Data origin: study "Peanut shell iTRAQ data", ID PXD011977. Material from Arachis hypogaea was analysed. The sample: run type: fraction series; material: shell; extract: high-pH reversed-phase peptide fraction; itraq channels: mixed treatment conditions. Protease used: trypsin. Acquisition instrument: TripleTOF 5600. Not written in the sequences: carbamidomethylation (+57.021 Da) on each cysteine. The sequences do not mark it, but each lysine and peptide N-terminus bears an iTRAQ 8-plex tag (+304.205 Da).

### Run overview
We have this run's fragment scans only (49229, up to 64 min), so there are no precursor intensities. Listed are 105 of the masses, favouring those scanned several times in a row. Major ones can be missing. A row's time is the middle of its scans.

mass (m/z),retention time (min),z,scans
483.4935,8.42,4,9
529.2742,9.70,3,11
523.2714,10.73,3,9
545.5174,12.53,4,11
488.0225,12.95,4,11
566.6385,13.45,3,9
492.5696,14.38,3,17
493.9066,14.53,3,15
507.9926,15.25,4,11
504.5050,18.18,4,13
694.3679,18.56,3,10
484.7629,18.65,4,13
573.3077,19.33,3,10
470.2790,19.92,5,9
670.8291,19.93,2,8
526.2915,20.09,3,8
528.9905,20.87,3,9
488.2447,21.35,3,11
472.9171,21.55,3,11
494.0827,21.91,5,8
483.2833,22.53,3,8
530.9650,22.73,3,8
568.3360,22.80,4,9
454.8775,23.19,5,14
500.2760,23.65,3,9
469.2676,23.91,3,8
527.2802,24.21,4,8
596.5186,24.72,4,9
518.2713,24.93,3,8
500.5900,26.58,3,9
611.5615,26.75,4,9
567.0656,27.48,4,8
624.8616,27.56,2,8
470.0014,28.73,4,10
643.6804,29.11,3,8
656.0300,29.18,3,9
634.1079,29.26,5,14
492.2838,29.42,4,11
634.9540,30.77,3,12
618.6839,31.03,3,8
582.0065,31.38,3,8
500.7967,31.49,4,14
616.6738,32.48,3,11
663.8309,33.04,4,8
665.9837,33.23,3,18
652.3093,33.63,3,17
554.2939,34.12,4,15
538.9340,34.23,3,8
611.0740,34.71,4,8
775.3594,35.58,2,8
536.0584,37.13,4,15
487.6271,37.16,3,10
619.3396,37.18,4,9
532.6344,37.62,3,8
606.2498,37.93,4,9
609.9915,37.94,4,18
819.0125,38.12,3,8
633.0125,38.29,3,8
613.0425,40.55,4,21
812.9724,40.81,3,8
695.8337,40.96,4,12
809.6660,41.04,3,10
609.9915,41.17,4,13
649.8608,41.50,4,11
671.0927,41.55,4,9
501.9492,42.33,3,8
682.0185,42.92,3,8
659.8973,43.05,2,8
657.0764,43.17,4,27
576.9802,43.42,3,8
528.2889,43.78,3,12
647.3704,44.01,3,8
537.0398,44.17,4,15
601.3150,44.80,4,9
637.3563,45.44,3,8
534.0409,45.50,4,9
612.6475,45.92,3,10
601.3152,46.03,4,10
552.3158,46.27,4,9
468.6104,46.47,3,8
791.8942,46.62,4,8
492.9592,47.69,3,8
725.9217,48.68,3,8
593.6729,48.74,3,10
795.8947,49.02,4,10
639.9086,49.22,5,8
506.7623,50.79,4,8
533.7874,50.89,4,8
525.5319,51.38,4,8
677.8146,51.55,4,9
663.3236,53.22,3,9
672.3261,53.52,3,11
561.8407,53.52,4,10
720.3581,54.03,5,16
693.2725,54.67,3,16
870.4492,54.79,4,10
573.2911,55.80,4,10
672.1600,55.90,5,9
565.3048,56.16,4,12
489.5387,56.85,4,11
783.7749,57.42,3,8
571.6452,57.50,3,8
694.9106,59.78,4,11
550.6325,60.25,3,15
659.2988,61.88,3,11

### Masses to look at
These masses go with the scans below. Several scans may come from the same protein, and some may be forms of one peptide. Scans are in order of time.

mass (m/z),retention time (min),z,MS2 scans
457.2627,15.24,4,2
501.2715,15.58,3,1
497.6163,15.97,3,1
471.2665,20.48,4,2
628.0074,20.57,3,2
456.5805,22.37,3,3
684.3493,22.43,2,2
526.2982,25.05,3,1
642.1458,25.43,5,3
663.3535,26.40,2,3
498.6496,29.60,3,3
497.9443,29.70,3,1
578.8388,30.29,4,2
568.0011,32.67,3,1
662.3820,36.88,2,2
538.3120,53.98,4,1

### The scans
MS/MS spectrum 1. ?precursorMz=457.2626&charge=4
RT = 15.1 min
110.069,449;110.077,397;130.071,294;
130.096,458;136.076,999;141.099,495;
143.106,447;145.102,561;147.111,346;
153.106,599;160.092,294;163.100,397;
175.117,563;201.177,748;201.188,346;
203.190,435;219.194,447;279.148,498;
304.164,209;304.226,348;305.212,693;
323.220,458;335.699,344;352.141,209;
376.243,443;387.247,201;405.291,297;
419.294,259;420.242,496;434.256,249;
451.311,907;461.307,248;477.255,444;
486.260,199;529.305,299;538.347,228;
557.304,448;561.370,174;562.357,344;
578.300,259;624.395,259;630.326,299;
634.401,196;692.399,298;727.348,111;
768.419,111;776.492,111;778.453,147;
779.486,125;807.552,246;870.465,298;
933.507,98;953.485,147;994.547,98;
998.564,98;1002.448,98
Potential peptides:
  DHLAETLYQK: secure
From: a variant or close relative of Tripeptidyl-peptidase 2 (Ahy_A09g042494, A0A445BG52)
Fragment annotation: y1 (451.31), b1 (420.24), b2 (557.30), b2^2+ (279.15), b3^2+ (335.70), b5 (870.47), b6^2+ (486.26), y2-H2O (561.37), y2-NH3 (562.36), b6-H2O (953.49), b6-H2O^2+ (477.26), a2 (529.31), H immonium (110.07), Y immonium (136.08), intact tag (305.21)

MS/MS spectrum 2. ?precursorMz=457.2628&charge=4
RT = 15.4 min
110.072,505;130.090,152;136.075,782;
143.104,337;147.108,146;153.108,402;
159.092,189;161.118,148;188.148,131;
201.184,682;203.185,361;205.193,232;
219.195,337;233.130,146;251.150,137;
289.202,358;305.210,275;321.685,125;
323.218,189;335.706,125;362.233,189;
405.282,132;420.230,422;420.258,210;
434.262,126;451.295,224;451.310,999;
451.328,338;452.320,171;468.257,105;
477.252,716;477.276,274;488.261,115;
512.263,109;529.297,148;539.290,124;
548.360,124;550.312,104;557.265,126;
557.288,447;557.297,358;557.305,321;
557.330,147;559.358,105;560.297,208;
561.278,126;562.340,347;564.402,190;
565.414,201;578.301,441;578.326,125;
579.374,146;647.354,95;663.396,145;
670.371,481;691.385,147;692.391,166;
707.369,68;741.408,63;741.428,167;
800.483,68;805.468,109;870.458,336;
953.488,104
Same precursor as scan 1 and at about the same time. Shared peaks include that scan's b1, b2, b3^2+, b5 and y1.
Potential peptides:
  DHLAETLYQK: secure
From: a variant or close relative of Tripeptidyl-peptidase 2 (Ahy_A09g042494, A0A445BG52)
Fragment annotation: y1 (451.31), y2 (579.37), b1 (420.23), b2 (557.30), b3 (670.37), b3^2+ (335.71), b4 (741.43), b5 (870.46), y2-NH3 (562.34), b2-H2O (539.29), b6-H2O (953.49), b6-H2O^2+ (477.25), a2 (529.30), H immonium (110.07), Y immonium (136.08), intact tag (305.21), y1 13C (452.32)

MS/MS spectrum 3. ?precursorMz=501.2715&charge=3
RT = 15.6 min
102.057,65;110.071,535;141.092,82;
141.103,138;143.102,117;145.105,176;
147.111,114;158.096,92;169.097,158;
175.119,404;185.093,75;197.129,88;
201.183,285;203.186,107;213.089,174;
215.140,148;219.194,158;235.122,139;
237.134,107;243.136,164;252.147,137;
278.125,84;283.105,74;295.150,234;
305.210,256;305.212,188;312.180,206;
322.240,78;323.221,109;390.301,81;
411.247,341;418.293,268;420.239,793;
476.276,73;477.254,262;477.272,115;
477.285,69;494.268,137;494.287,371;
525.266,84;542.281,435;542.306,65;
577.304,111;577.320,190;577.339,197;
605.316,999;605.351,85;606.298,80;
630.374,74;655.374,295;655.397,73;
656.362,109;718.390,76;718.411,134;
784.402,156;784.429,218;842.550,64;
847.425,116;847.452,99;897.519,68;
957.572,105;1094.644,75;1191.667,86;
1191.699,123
Potential peptides:
  DGQLELMVHR: uncertain
  DGQIELMVHR: uncertain
From: Alpha-mannosidase (Ahy_B08g089041, A0A444XWI3)
Fragment annotation under the best match: y1 (175.12), y2 (312.18), y3 (411.25), y4 (542.28), y5 (655.37), y6 (784.40), y7 (897.52), b1 (420.24), b2 (477.25), b3 (605.32), b4 (718.41), b5 (847.45), y1-NH3 (158.10), y2-NH3 (295.15), y4-NH3 (525.27), a3 (577.32), LE-CO internal (215.14), VH internal (237.13), LE internal (243.14), E immonium (102.06), H immonium (110.07), intact tag (305.21)

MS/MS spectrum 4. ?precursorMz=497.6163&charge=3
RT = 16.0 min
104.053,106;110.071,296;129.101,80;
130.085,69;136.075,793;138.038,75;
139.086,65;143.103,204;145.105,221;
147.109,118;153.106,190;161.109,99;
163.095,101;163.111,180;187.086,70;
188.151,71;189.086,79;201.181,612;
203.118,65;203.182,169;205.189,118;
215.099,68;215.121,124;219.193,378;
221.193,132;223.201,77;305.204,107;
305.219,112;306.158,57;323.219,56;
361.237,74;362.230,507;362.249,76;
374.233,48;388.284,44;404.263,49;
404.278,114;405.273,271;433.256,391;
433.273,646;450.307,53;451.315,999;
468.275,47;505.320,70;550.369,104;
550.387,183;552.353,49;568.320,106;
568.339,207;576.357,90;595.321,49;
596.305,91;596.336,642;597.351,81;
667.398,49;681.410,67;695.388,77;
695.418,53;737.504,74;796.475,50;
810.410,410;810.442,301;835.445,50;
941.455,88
Potential peptides:
  GAYVDMVK: secure
From: Chaperonin CPN60-like 2 (Ahy_A09g046152, A0A445BNZ5)
Fragment annotation: y1 (451.32), y2 (550.39), y3 (681.41), y4 (796.48), b1 (362.23), b2 (433.27), b3 (596.34), b4 (695.39), b5 (810.44), b6 (941.46), a2 (405.27), a3 (568.34), a4 (667.40), VD internal (215.10), M immonium (104.05), Y immonium (136.08)

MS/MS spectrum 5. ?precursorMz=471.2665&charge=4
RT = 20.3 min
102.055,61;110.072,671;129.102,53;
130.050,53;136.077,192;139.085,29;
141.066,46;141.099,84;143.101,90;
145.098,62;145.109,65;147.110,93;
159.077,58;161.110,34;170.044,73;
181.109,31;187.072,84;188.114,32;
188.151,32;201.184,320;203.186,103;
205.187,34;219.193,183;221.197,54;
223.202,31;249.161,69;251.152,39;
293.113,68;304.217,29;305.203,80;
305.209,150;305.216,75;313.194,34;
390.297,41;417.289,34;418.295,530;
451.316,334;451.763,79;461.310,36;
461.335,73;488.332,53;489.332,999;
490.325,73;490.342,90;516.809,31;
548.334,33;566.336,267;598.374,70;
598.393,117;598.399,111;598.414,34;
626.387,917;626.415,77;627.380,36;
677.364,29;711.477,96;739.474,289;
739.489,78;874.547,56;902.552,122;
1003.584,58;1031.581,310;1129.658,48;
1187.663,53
Potential peptides:
  LAHLYEVGEDK: secure
From: Alpha-mannosidase (Ahy_B08g089041, A0A444XWI3)
Fragment annotation: y1 (451.32), y2 (566.34), b1 (418.30), b2 (489.33), b3 (626.39), b4 (739.47), b5 (902.55), b5^2+ (451.76), b6 (1031.58), b8 (1187.66), y2-H2O (548.33), y3-H2O (677.36), a1 (390.30), a2 (461.34), a3 (598.40), a4 (711.48), a5 (874.55), a6 (1003.58), GE-CO internal (159.08), GE internal (187.07), HL internal (251.15), YE internal (293.11), E immonium (102.06), H immonium (110.07), Y immonium (136.08), intact tag (305.21), b2 13C (490.34), b3 13C (627.38)

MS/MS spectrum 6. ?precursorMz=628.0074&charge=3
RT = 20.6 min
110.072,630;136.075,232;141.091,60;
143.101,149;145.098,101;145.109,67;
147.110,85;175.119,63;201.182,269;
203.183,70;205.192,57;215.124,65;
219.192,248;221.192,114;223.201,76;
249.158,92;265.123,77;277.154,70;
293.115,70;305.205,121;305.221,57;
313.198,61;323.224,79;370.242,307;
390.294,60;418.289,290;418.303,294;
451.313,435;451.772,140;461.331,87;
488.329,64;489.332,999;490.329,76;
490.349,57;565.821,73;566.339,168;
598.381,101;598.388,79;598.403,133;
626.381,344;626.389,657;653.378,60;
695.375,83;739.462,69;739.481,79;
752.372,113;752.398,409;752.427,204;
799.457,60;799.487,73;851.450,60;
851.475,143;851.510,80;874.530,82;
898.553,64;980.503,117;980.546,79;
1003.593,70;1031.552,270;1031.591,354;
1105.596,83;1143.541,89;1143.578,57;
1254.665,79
The same neutral mass as scan 5, at another charge and at about the same time. The peaks in common include that scan's b1, b2, b3, b4, b5^2+, b6, y1 and y2.
Potential peptides:
  LAHLYEVGEDK: secure
From: Alpha-mannosidase (Ahy_B08g089041, A0A444XWI3)
Fragment annotation: y1 (451.31), y2 (566.34), y3 (695.38), y4 (752.40), y5 (851.48), y6 (980.50), y7 (1143.58), b1 (418.30), b2 (489.33), b3 (626.39), b4 (739.48), b4^2+ (370.24), b5^2+ (451.77), b6 (1031.59), b7^2+ (565.82), a1 (390.29), a2 (461.33), a3 (598.40), a6 (1003.59), LY-CO internal (249.16), LY internal (277.15), YE internal (293.12), H immonium (110.07), Y immonium (136.08), b2 13C (490.33)

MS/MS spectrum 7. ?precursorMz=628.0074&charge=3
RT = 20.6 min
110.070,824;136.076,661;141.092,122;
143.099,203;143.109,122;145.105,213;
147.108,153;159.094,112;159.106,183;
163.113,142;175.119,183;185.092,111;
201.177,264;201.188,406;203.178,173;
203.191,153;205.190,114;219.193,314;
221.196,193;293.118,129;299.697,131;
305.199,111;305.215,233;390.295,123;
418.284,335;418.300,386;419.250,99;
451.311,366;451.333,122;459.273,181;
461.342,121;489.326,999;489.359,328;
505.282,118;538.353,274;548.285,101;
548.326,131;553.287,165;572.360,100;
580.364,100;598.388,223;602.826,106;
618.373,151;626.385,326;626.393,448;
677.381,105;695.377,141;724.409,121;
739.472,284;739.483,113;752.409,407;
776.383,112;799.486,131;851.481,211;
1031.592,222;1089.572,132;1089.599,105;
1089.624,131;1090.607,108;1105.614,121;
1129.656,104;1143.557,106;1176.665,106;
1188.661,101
The same precursor as scan 6 and at about the same time. The peaks in common include scan 6's b3, b4, b6, y1, y3, y4, y5 and y7.
Potential peptides:
  LAHLYEVGEDK: secure
From: Alpha-mannosidase (Ahy_B08g089041, A0A444XWI3)
Fragment annotation: y1 (451.31), y3 (695.38), y4 (752.41), y5 (851.48), y7 (1143.56), b1 (418.30), b2 (489.33), b3 (626.39), b4 (739.47), b6 (1031.59), y2-H2O (548.33), y3-H2O (677.38), a1 (390.30), a2 (461.34), a3 (598.39), H immonium (110.07), Y immonium (136.08), intact tag (305.22)

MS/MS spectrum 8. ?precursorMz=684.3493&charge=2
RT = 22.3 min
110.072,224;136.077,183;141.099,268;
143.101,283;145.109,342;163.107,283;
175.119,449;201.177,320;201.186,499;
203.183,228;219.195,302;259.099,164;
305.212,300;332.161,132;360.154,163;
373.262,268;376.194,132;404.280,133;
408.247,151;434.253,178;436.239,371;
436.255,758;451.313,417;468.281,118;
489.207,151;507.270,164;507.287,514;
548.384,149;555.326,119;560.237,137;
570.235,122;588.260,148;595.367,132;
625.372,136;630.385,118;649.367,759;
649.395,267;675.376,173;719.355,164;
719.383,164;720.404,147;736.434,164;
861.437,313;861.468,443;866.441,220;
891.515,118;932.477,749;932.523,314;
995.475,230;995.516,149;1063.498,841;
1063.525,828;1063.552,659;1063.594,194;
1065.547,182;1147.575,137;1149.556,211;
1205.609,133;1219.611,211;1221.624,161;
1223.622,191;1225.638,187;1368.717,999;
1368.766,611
Potential peptides:
  MAPDFEVVR: secure
From: Histidine--tRNA ligase, cytoplasmic (Ahy_A04g021479, A0A445DKF6)
Fragment annotation: y1 (175.12), y3 (373.26), y5 (649.37), y7 (861.44), y8 (932.48), b1 (436.26), b2 (507.29), b4 (719.38), b5 (866.44), b6 (995.48), a1 (408.25), parent-H2O^2+ (675.38), PDF internal (360.15), PDFEV internal (588.26), intact tag (305.21)

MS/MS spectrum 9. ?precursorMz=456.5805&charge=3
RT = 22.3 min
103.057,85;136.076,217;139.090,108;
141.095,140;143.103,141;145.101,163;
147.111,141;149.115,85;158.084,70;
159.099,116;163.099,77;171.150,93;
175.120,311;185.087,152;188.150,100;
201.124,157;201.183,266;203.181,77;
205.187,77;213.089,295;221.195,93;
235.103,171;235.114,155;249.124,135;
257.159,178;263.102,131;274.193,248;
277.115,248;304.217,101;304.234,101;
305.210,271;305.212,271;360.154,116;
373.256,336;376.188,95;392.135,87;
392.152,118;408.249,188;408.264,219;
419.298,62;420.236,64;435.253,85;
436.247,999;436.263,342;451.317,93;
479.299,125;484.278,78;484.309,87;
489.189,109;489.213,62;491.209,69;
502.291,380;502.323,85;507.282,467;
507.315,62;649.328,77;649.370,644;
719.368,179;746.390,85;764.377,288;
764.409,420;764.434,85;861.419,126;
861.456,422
The same neutral mass as scan 8, in a different charge state and at about the same time. Recurring here: that scan's b1, b2, b4, y1, y3, y5 and y7.
Potential peptides:
  MAPDFEVVR: secure
From: Histidine--tRNA ligase, cytoplasmic (Ahy_A04g021479, A0A445DKF6)
Fragment annotation: y1 (175.12), y2 (274.19), y3 (373.26), y4 (502.29), y5 (649.37), y6 (764.41), y7 (861.46), b1 (436.25), b2 (507.28), b4 (719.37), y2-NH3 (257.16), y4-H2O (484.28), y6-H2O (746.39), a1 (408.26), a2 (479.30), PD internal (213.09), FE-CO internal (249.12), DF internal (263.10), FE internal (277.12), PDF internal (360.15), FEV internal (376.19), DFE internal (392.15), DFEV internal (491.21), intact tag (305.21)

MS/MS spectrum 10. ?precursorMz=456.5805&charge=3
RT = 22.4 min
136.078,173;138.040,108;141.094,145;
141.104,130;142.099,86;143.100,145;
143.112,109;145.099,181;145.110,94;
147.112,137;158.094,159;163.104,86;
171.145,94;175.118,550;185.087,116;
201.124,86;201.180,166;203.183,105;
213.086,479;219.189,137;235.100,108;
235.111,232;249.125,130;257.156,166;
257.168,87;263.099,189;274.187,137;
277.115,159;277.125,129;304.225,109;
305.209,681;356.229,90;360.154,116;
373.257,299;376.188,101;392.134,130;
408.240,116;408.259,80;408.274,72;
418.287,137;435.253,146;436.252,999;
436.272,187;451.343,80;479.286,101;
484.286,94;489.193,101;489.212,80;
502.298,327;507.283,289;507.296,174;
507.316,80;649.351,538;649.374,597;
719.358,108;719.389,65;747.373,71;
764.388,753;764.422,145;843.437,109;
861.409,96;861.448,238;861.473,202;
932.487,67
The same precursor as scan 9 and at about the same time. Recurring here: scan 9's b1, b4, y1, y2, y3, y4, y5 and y7.
Potential peptides:
  MAPDFEVVR: secure
From: Histidine--tRNA ligase, cytoplasmic (Ahy_A04g021479, A0A445DKF6)
Fragment annotation: y1 (175.12), y2 (274.19), y3 (373.26), y4 (502.30), y5 (649.37), y6 (764.39), y7 (861.45), y8 (932.49), b1 (436.25), b2 (507.30), b4 (719.36), y1-NH3 (158.09), y2-NH3 (257.16), y3-NH3 (356.23), y4-H2O (484.29), y6-NH3 (747.37), y7-H2O (843.44), a1 (408.26), a2 (479.29), PD internal (213.09), DF-CO internal (235.11), FE-CO internal (249.13), DF internal (263.10), FE internal (277.12), PDF internal (360.15), FEV internal (376.19), PDFE internal (489.19), intact tag (305.21)

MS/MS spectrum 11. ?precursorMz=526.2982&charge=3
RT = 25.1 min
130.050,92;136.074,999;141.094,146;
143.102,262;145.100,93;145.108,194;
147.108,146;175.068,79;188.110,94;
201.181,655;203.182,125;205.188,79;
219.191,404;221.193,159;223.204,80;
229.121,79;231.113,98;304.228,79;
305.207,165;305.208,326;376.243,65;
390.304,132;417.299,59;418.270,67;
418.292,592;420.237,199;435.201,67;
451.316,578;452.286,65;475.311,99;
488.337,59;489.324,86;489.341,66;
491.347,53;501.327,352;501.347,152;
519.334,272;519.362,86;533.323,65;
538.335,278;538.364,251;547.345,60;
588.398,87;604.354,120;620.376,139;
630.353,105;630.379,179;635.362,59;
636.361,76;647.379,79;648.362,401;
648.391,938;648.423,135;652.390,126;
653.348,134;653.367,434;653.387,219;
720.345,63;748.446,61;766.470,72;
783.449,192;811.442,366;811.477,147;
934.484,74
Potential peptides:
  LTEYIN(deam)SK: favoured
  LTEYINSK as its M+1 isotope: outside chance
From: Alpha-mannosidase (Ahy_B08g089041, A0A444XWI3)
Fragment annotation under the best match: y1 (451.32), y2 (538.36), y3 (653.39), y4 (766.47), b1 (418.29), b2 (519.33), b3 (648.39), b4 (811.44), y3-H2O (635.36), y3-NH3 (636.36), y4-H2O (748.45), b2-H2O (501.33), b3-H2O (630.38), a1 (390.30), a2 (491.35), a3 (620.38), a4 (783.45), IN(deam) internal (229.12), Y immonium (136.07), intact tag (305.21)

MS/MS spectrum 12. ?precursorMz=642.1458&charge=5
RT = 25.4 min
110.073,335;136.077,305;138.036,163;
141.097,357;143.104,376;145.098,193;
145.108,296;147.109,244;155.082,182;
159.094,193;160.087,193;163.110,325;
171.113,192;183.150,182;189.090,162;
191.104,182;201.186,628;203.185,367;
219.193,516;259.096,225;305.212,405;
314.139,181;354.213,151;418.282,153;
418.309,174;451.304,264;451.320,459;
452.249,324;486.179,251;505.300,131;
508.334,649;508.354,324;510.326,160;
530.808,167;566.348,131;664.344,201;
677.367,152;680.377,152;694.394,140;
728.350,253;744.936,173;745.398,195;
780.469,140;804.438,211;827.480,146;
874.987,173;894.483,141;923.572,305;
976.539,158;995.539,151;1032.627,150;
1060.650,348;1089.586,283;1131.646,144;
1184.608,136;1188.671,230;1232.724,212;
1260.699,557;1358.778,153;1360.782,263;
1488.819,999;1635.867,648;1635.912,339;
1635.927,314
Potential peptides:
  GKEHAEVEFIVGPIPTDDGVGK: secure
From: Alpha-mannosidase (Ahy_B08g089041, A0A444XWI3)
Fragment annotation: y1 (451.32), y2 (508.33), y6 (894.48), y7 (995.54), b3 (923.57), b4 (1060.65), b4^2+ (530.81), b4^3+ (354.21), b5 (1131.65), b5^2+ (566.35), b6 (1260.70), b7^2+ (680.38), b8 (1488.82), b8^2+ (744.94), b9 (1635.91), b10^2+ (874.99), y9-NH3 (1188.67), a4 (1032.63), a6 (1232.72), PTDDG internal (486.18), H immonium (110.07), intact tag (305.21)

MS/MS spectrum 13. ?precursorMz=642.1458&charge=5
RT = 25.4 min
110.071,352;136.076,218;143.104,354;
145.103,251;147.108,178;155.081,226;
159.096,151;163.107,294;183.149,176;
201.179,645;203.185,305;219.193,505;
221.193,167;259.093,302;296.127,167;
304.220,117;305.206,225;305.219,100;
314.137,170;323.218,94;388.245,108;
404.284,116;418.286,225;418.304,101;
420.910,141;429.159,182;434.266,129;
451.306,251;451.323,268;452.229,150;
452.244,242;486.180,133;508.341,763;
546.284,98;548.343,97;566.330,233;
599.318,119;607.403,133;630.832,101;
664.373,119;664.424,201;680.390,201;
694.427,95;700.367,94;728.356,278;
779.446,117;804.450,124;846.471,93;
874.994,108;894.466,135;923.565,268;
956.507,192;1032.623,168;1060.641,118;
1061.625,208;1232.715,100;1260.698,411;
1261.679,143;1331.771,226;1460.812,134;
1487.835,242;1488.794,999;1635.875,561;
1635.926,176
Same precursor as scan 12 and at about the same time. The peaks in common include that scan's b4, b6, b7^2+, b8, b10^2+, y1, y2 and y6.
Potential peptides:
  GKEHAEVEFIVGPIPTDDGVGK: secure
From: Alpha-mannosidase (Ahy_B08g089041, A0A444XWI3)
Fragment annotation: y1 (451.32), y2 (508.34), y3 (607.40), y4 (664.42), y5 (779.45), y6 (894.47), b3 (923.57), b4 (1060.64), b5^2+ (566.33), b6 (1260.70), b6^2+ (630.83), b6^3+ (420.91), b7^2+ (680.39), b8 (1488.79), b9 (1635.88), b10^2+ (874.99), a4 (1032.62), a6 (1232.72), a8 (1460.81), PTD-H2O internal (296.13), PTD internal (314.14), PTDD internal (429.16), PTDDG internal (486.18), H immonium (110.07), intact tag (305.21)

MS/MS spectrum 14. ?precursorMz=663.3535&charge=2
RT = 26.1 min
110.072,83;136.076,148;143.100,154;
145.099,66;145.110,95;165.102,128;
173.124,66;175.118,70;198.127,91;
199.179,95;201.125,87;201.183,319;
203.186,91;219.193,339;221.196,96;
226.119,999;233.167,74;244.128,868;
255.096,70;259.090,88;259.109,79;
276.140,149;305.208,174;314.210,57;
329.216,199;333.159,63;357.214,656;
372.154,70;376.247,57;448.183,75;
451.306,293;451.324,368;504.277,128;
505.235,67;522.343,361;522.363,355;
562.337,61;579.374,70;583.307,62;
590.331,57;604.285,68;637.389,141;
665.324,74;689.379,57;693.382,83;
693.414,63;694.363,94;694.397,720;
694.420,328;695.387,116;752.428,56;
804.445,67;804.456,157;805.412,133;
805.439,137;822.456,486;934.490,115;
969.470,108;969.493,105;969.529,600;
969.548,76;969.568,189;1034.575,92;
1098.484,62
Potential peptides:
  SETLSSLER: favoured
From: Transmembrane protein (Ahy_A07g031114, A0A445C2X9), if the peptide is right
Fragment annotation: y1 (175.12), y4 (504.28), y7 (805.44), y8 (934.49), b5 (822.46), y4-NH3^2+ (244.13), b5-H2O (804.45), intact tag (305.21)

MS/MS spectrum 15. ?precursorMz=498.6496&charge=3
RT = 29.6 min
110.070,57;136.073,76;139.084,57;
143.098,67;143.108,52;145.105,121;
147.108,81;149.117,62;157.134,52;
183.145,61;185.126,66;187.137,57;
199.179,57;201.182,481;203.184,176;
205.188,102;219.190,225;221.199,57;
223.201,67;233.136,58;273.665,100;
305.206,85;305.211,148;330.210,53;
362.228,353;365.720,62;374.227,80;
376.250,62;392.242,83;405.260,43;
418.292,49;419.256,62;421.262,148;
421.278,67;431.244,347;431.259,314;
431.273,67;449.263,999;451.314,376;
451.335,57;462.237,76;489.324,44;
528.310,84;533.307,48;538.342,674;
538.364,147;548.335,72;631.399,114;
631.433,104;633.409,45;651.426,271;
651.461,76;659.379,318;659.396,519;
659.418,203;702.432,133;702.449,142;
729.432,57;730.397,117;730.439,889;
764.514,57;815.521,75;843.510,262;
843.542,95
Potential peptides:
  GSPLALLSK: secure
From: Histidine--tRNA ligase, cytoplasmic (Ahy_A04g021479, A0A445DKF6)
Fragment annotation: y1 (451.31), y2 (538.34), y3 (651.43), y4 (764.51), b1 (362.23), b2 (449.26), b4 (659.40), b5 (730.44), b6 (843.51), y3-H2O (633.41), b2-H2O (431.26), b3-H2O (528.31), a2 (421.28), a4 (631.40), a5 (702.43), a6 (815.52), LA-CO internal (157.13), LA internal (185.13), intact tag (305.21)

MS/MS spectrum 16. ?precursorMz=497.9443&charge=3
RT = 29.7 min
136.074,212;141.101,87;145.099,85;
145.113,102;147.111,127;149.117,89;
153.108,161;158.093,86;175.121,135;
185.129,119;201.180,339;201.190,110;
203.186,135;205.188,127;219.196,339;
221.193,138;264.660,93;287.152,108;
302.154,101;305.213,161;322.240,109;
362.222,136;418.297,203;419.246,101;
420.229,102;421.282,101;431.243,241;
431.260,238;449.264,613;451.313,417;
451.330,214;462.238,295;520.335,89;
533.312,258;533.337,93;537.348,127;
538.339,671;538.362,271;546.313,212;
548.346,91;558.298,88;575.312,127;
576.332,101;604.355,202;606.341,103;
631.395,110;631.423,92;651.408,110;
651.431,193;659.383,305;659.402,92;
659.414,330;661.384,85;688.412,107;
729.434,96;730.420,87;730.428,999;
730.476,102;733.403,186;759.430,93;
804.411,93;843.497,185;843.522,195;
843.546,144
Potential peptides:
  IN(deam)AEALLASER: secure
From: Tripeptidyl-peptidase 2 (Ahy_A09g042494, A0A445BG52)
Fragment annotation: y1 (175.12), y4 (462.24), y5 (575.31), y6 (688.41), y7 (759.43), b1 (418.30), b2 (533.31), b3 (604.36), b4 (733.40), b5 (804.41), y1-NH3 (158.09), y5-NH3 (558.30), intact tag (305.21)

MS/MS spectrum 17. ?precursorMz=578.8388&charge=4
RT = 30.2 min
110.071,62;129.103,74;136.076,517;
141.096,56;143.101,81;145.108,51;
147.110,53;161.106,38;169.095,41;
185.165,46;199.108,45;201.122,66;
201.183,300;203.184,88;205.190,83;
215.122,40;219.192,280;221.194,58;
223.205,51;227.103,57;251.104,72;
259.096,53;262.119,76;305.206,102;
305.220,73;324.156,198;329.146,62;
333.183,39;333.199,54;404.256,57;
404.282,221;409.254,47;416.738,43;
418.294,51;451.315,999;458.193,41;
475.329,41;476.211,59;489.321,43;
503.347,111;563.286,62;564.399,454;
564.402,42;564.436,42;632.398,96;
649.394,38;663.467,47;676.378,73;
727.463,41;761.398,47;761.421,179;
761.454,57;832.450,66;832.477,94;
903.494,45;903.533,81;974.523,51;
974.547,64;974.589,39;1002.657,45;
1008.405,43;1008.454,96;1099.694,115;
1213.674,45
Potential peptides:
  VVEEAAAPAAPPEIVLK: secure
From: HMA domain-containing protein (Ahy_A03g012490, A0A445DTR0)
Fragment annotation: y1 (451.32), y2 (564.40), y3 (663.47), y6 (1002.66), y7 (1099.69), b1 (404.28), b2 (503.35), b3 (632.40), b4 (761.42), b5 (832.48), b6 (903.49), b7 (974.55), b10 (1213.67), PPE internal (324.16), PAAPPE internal (563.29), PPEIVL internal (649.39)

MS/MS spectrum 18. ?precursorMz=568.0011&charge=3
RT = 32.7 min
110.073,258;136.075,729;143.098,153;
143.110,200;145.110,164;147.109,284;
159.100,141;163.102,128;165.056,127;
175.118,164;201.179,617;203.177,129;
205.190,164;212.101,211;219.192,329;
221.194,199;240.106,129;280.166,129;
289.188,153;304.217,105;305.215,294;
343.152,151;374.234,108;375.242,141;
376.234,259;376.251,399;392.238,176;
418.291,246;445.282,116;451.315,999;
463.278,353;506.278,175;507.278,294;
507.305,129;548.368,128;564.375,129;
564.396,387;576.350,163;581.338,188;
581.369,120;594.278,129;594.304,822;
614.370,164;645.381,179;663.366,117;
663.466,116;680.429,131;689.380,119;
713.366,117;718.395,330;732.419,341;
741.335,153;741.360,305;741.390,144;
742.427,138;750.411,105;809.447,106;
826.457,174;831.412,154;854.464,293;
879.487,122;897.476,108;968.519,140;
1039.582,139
Potential peptides:
  SAISSFAAVIK: secure
From: DUF632 domain-containing protein (Ahy_A10g048084, A0A445B481)
Fragment annotation: y1 (451.32), y2 (564.40), y3 (663.47), b1 (392.24), b2 (463.28), b3 (576.35), b4 (663.37), b5 (750.41), b6 (897.48), b7 (968.52), b8 (1039.58), b2-H2O (445.28), b4-H2O (645.38), b5-H2O (732.42), b6-H2O (879.49), a3 (548.37)

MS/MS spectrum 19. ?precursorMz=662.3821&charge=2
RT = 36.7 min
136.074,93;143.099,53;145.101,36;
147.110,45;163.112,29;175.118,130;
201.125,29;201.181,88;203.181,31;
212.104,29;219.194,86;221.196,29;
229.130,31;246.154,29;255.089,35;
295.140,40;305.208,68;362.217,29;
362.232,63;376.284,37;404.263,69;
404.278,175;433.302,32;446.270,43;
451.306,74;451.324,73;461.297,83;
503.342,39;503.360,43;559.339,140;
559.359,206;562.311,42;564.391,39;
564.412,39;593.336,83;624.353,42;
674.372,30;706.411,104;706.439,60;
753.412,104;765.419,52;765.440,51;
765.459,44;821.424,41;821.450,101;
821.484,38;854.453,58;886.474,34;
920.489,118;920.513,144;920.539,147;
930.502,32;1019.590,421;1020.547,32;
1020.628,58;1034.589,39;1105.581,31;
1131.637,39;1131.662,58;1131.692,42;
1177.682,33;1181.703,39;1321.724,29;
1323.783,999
Potential peptides:
  VVFDLSLAR: secure
From: Histidine--tRNA ligase, cytoplasmic (Ahy_A04g021479, A0A445DKF6)
Fragment annotation: y1 (175.12), y2 (246.15), y4 (446.27), y5 (559.36), y6 (674.37), y7 (821.45), y8 (920.51), b1 (404.28), b2 (503.34), b4 (765.44), y2-NH3 (229.13), b8-H2O (1131.66), a1 (376.28), parent (1323.78), intact tag (305.21)
Probable second peptide in the scan: GVYETPGGTILFTAVR, charge 3, m/z 662.35; its peaks: b2 (461.30), y5 (593.34), b3 (624.35), y6 (706.41), b4 (753.41), b5 (854.45), y8 (920.54), y10 (1034.59), y11 (1131.64)

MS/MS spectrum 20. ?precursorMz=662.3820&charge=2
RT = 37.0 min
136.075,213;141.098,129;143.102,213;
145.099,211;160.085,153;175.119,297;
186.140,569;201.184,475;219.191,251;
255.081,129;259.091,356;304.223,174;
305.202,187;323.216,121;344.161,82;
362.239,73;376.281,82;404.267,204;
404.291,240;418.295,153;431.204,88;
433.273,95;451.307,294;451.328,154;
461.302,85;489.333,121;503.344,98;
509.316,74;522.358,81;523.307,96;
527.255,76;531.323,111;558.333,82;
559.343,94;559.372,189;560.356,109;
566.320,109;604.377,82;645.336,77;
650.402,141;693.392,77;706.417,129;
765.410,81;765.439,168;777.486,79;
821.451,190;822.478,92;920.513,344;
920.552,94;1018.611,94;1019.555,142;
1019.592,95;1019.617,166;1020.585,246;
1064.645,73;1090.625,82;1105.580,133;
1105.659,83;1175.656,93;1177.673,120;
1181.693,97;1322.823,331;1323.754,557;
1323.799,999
Same precursor as scan 19 and at about the same time. Shared peaks include scan 19's b2, b4, y1, y7 and y8.
Potential peptides:
  VVFDLSLAR: probable
From: Histidine--tRNA ligase, cytoplasmic (Ahy_A04g021479, A0A445DKF6)
Fragment annotation: y1 (175.12), y5 (559.34), y7 (821.45), y8 (920.51), b1 (404.29), b2 (503.34), b3 (650.40), b4 (765.44), a1 (376.28), parent (1323.80)

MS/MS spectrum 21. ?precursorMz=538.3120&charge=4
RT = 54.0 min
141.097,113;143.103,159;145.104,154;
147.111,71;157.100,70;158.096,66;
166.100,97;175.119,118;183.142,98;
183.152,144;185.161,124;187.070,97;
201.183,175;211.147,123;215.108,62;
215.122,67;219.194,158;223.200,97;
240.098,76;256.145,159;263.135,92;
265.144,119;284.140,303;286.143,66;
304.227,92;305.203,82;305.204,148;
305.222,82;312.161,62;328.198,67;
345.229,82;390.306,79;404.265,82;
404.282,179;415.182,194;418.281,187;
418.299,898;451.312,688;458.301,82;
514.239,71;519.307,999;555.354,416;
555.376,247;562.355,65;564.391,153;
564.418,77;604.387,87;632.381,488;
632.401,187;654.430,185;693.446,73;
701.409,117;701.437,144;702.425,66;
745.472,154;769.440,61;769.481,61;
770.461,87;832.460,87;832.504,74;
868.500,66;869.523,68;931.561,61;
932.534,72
Potential peptides:
  IPWMVIVGEQEIK: secure
From: Histidine--tRNA ligase, cytoplasmic (Ahy_A04g021479, A0A445DKF6)
Fragment annotation: y1 (451.31), y2 (564.39), y3 (693.45), b1 (418.30), b3 (701.44), b4 (832.46), b5 (931.56), y5-H2O (932.53), a1 (390.31), VGE internal (286.14), PWM internal (415.18)
Probable second peptide in the scan: VDLIVDVPILGR, charge 3, m/z 538.33; its peaks: y1 (175.12), y3 (345.23), b2 (519.31), y5 (555.35), b3 (632.40), y6 (654.43), b4 (745.47)

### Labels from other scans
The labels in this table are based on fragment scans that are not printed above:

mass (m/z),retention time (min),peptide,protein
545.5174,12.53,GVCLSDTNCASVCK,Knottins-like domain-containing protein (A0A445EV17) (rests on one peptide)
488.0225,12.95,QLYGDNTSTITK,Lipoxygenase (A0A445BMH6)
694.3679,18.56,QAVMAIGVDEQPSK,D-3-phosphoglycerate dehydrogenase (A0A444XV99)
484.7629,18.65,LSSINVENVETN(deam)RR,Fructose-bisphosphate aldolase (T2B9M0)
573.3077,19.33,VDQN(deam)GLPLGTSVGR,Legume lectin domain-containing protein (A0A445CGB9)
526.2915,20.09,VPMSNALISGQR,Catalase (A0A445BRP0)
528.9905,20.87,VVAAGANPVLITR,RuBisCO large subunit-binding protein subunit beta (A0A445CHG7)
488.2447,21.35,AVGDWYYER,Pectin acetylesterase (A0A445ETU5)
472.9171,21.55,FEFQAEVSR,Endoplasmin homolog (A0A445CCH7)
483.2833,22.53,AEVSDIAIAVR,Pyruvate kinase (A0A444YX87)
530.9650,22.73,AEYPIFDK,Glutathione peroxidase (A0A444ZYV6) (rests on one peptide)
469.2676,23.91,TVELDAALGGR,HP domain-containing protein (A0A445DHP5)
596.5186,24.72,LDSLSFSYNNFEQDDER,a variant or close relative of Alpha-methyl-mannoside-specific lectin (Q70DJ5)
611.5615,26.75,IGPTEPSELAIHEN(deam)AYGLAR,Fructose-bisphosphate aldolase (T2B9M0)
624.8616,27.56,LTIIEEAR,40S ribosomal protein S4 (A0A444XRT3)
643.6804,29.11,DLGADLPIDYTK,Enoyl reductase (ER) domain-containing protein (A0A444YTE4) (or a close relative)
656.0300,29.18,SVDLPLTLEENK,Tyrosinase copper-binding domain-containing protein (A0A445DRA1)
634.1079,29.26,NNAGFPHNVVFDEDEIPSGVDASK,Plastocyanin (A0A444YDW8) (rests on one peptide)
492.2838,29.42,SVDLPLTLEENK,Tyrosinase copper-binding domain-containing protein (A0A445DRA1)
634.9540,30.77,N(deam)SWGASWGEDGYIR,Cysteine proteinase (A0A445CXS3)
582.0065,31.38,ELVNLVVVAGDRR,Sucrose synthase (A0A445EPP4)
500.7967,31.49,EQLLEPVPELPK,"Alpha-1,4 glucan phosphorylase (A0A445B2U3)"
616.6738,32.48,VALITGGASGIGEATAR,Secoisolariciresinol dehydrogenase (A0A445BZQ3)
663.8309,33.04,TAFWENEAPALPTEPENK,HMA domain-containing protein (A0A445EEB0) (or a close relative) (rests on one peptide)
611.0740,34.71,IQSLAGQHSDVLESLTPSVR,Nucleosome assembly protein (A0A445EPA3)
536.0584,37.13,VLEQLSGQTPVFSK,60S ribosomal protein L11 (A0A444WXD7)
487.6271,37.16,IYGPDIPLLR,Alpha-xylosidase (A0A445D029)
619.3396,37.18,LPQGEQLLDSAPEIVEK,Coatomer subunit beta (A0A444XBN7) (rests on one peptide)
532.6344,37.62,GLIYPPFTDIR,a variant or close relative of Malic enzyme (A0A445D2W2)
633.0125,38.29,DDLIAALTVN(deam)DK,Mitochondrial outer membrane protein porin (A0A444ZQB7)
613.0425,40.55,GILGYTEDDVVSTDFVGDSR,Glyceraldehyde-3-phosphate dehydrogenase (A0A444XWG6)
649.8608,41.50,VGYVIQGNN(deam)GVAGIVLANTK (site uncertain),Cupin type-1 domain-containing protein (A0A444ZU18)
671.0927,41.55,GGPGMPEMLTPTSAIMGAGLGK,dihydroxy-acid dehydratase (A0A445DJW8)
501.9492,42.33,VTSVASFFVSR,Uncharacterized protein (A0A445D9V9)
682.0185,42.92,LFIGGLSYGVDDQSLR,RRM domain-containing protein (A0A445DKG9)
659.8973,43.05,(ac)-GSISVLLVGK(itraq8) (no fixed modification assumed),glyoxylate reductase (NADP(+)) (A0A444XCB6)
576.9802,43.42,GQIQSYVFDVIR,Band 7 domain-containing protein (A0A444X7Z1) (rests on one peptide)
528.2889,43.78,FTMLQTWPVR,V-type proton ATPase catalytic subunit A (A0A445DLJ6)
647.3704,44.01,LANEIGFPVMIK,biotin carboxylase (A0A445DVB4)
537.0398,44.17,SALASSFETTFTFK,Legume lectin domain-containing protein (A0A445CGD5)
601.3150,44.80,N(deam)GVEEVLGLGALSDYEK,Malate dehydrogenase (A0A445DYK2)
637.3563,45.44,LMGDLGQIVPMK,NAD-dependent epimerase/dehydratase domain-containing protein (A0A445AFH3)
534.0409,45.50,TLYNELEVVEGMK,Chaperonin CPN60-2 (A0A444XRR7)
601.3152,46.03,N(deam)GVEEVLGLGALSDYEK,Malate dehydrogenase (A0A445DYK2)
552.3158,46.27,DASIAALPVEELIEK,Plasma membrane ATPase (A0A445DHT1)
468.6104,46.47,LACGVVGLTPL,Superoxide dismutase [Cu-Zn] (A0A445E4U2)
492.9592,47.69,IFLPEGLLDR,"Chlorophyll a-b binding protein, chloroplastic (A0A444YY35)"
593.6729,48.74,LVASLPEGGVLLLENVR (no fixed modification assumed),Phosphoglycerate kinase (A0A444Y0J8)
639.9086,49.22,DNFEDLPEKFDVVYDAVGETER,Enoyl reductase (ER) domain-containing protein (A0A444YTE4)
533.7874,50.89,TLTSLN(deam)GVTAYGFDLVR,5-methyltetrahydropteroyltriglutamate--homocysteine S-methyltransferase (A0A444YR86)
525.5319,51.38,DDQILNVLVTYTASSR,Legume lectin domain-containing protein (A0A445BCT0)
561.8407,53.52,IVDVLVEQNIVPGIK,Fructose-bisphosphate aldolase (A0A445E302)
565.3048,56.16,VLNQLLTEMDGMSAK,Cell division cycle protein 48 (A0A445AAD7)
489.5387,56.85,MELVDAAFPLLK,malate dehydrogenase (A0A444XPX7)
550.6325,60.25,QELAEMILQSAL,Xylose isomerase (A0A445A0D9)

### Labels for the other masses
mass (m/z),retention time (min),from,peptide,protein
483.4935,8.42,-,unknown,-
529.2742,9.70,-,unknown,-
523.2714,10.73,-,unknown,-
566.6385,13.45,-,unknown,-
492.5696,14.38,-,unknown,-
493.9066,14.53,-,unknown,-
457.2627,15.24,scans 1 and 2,DHLAETLYQK,a variant or close relative of Tripeptidyl-peptidase 2 (A0A445BG52)
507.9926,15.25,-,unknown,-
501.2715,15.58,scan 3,DGQLELMVHR (I or L uncertain),Alpha-mannosidase (A0A444XWI3)
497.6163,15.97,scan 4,GAYVDMVK,Chaperonin CPN60-like 2 (A0A445BNZ5)
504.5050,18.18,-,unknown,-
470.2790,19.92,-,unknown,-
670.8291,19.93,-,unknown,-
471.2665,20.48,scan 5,LAHLYEVGEDK,Alpha-mannosidase (A0A444XWI3)
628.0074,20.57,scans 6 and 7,LAHLYEVGEDK,Alpha-mannosidase (A0A444XWI3)
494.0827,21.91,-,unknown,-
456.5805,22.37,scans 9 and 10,MAPDFEVVR,"Histidine--tRNA ligase, cytoplasmic (A0A445DKF6)"
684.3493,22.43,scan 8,MAPDFEVVR,"Histidine--tRNA ligase, cytoplasmic (A0A445DKF6)"
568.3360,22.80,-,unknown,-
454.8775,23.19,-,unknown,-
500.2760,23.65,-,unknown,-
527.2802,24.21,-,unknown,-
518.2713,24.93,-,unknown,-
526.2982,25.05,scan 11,LTEYIN(deam)SK (uncertain),Alpha-mannosidase (A0A444XWI3)
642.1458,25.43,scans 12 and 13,GKEHAEVEFIVGPIPTDDGVGK,Alpha-mannosidase (A0A444XWI3)
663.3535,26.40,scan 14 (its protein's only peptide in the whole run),SETLSSLER (uncertain),"Transmembrane protein (A0A445C2X9), if the peptide is right (rests on one peptide)"
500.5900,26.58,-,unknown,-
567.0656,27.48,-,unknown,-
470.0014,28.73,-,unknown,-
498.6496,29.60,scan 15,GSPLALLSK,"Histidine--tRNA ligase, cytoplasmic (A0A445DKF6)"
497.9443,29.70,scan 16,IN(deam)AEALLASER,Tripeptidyl-peptidase 2 (A0A445BG52)
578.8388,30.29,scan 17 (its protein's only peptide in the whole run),VVEEAAAPAAPPEIVLK,HMA domain-containing protein (A0A445DTR0) (rests on one peptide)
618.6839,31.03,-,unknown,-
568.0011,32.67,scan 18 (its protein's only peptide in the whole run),SAISSFAAVIK,DUF632 domain-containing protein (A0A445B481) (rests on one peptide)
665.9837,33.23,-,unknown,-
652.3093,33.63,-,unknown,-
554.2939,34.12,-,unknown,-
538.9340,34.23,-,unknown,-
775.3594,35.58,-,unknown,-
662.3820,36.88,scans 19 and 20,VVFDLSLAR,"Histidine--tRNA ligase, cytoplasmic (A0A445DKF6)"
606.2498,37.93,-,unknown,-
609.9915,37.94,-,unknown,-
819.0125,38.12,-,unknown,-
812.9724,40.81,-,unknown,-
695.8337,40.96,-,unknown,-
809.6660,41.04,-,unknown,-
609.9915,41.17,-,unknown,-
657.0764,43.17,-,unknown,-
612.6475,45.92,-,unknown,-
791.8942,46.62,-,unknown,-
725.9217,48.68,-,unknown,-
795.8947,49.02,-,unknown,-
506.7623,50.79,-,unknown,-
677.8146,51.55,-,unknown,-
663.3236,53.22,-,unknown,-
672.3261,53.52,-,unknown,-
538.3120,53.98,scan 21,IPWMVIVGEQEIK,"Histidine--tRNA ligase, cytoplasmic (A0A445DKF6)"
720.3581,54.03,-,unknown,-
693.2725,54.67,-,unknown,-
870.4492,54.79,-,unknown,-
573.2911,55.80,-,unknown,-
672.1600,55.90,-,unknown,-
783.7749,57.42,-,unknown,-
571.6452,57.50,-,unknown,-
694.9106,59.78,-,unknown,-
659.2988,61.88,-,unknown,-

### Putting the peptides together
- Scans 1, 2 and 16: 2 peptides of Tripeptidyl-peptidase 2 (Ahy_A09g042494, A0A445BG52) or of its close relatives.
- Scans 3, 5, 6, 7, 11, 12 and 13: 4 peptides of Alpha-mannosidase (Ahy_B08g089041, A0A444XWI3). These scans cover residues 661-668, 746-767, 846-855 and 962-972 of its 1055 residues.
- Scans 8, 9, 10, 15, 19, 20 and 21: 4 peptides of Histidine--tRNA ligase, cytoplasmic (Ahy_A04g021479, A0A445DKF6). These scans cover residues 567-575, 657-665, 702-710 and 831-843 of its 875 residues.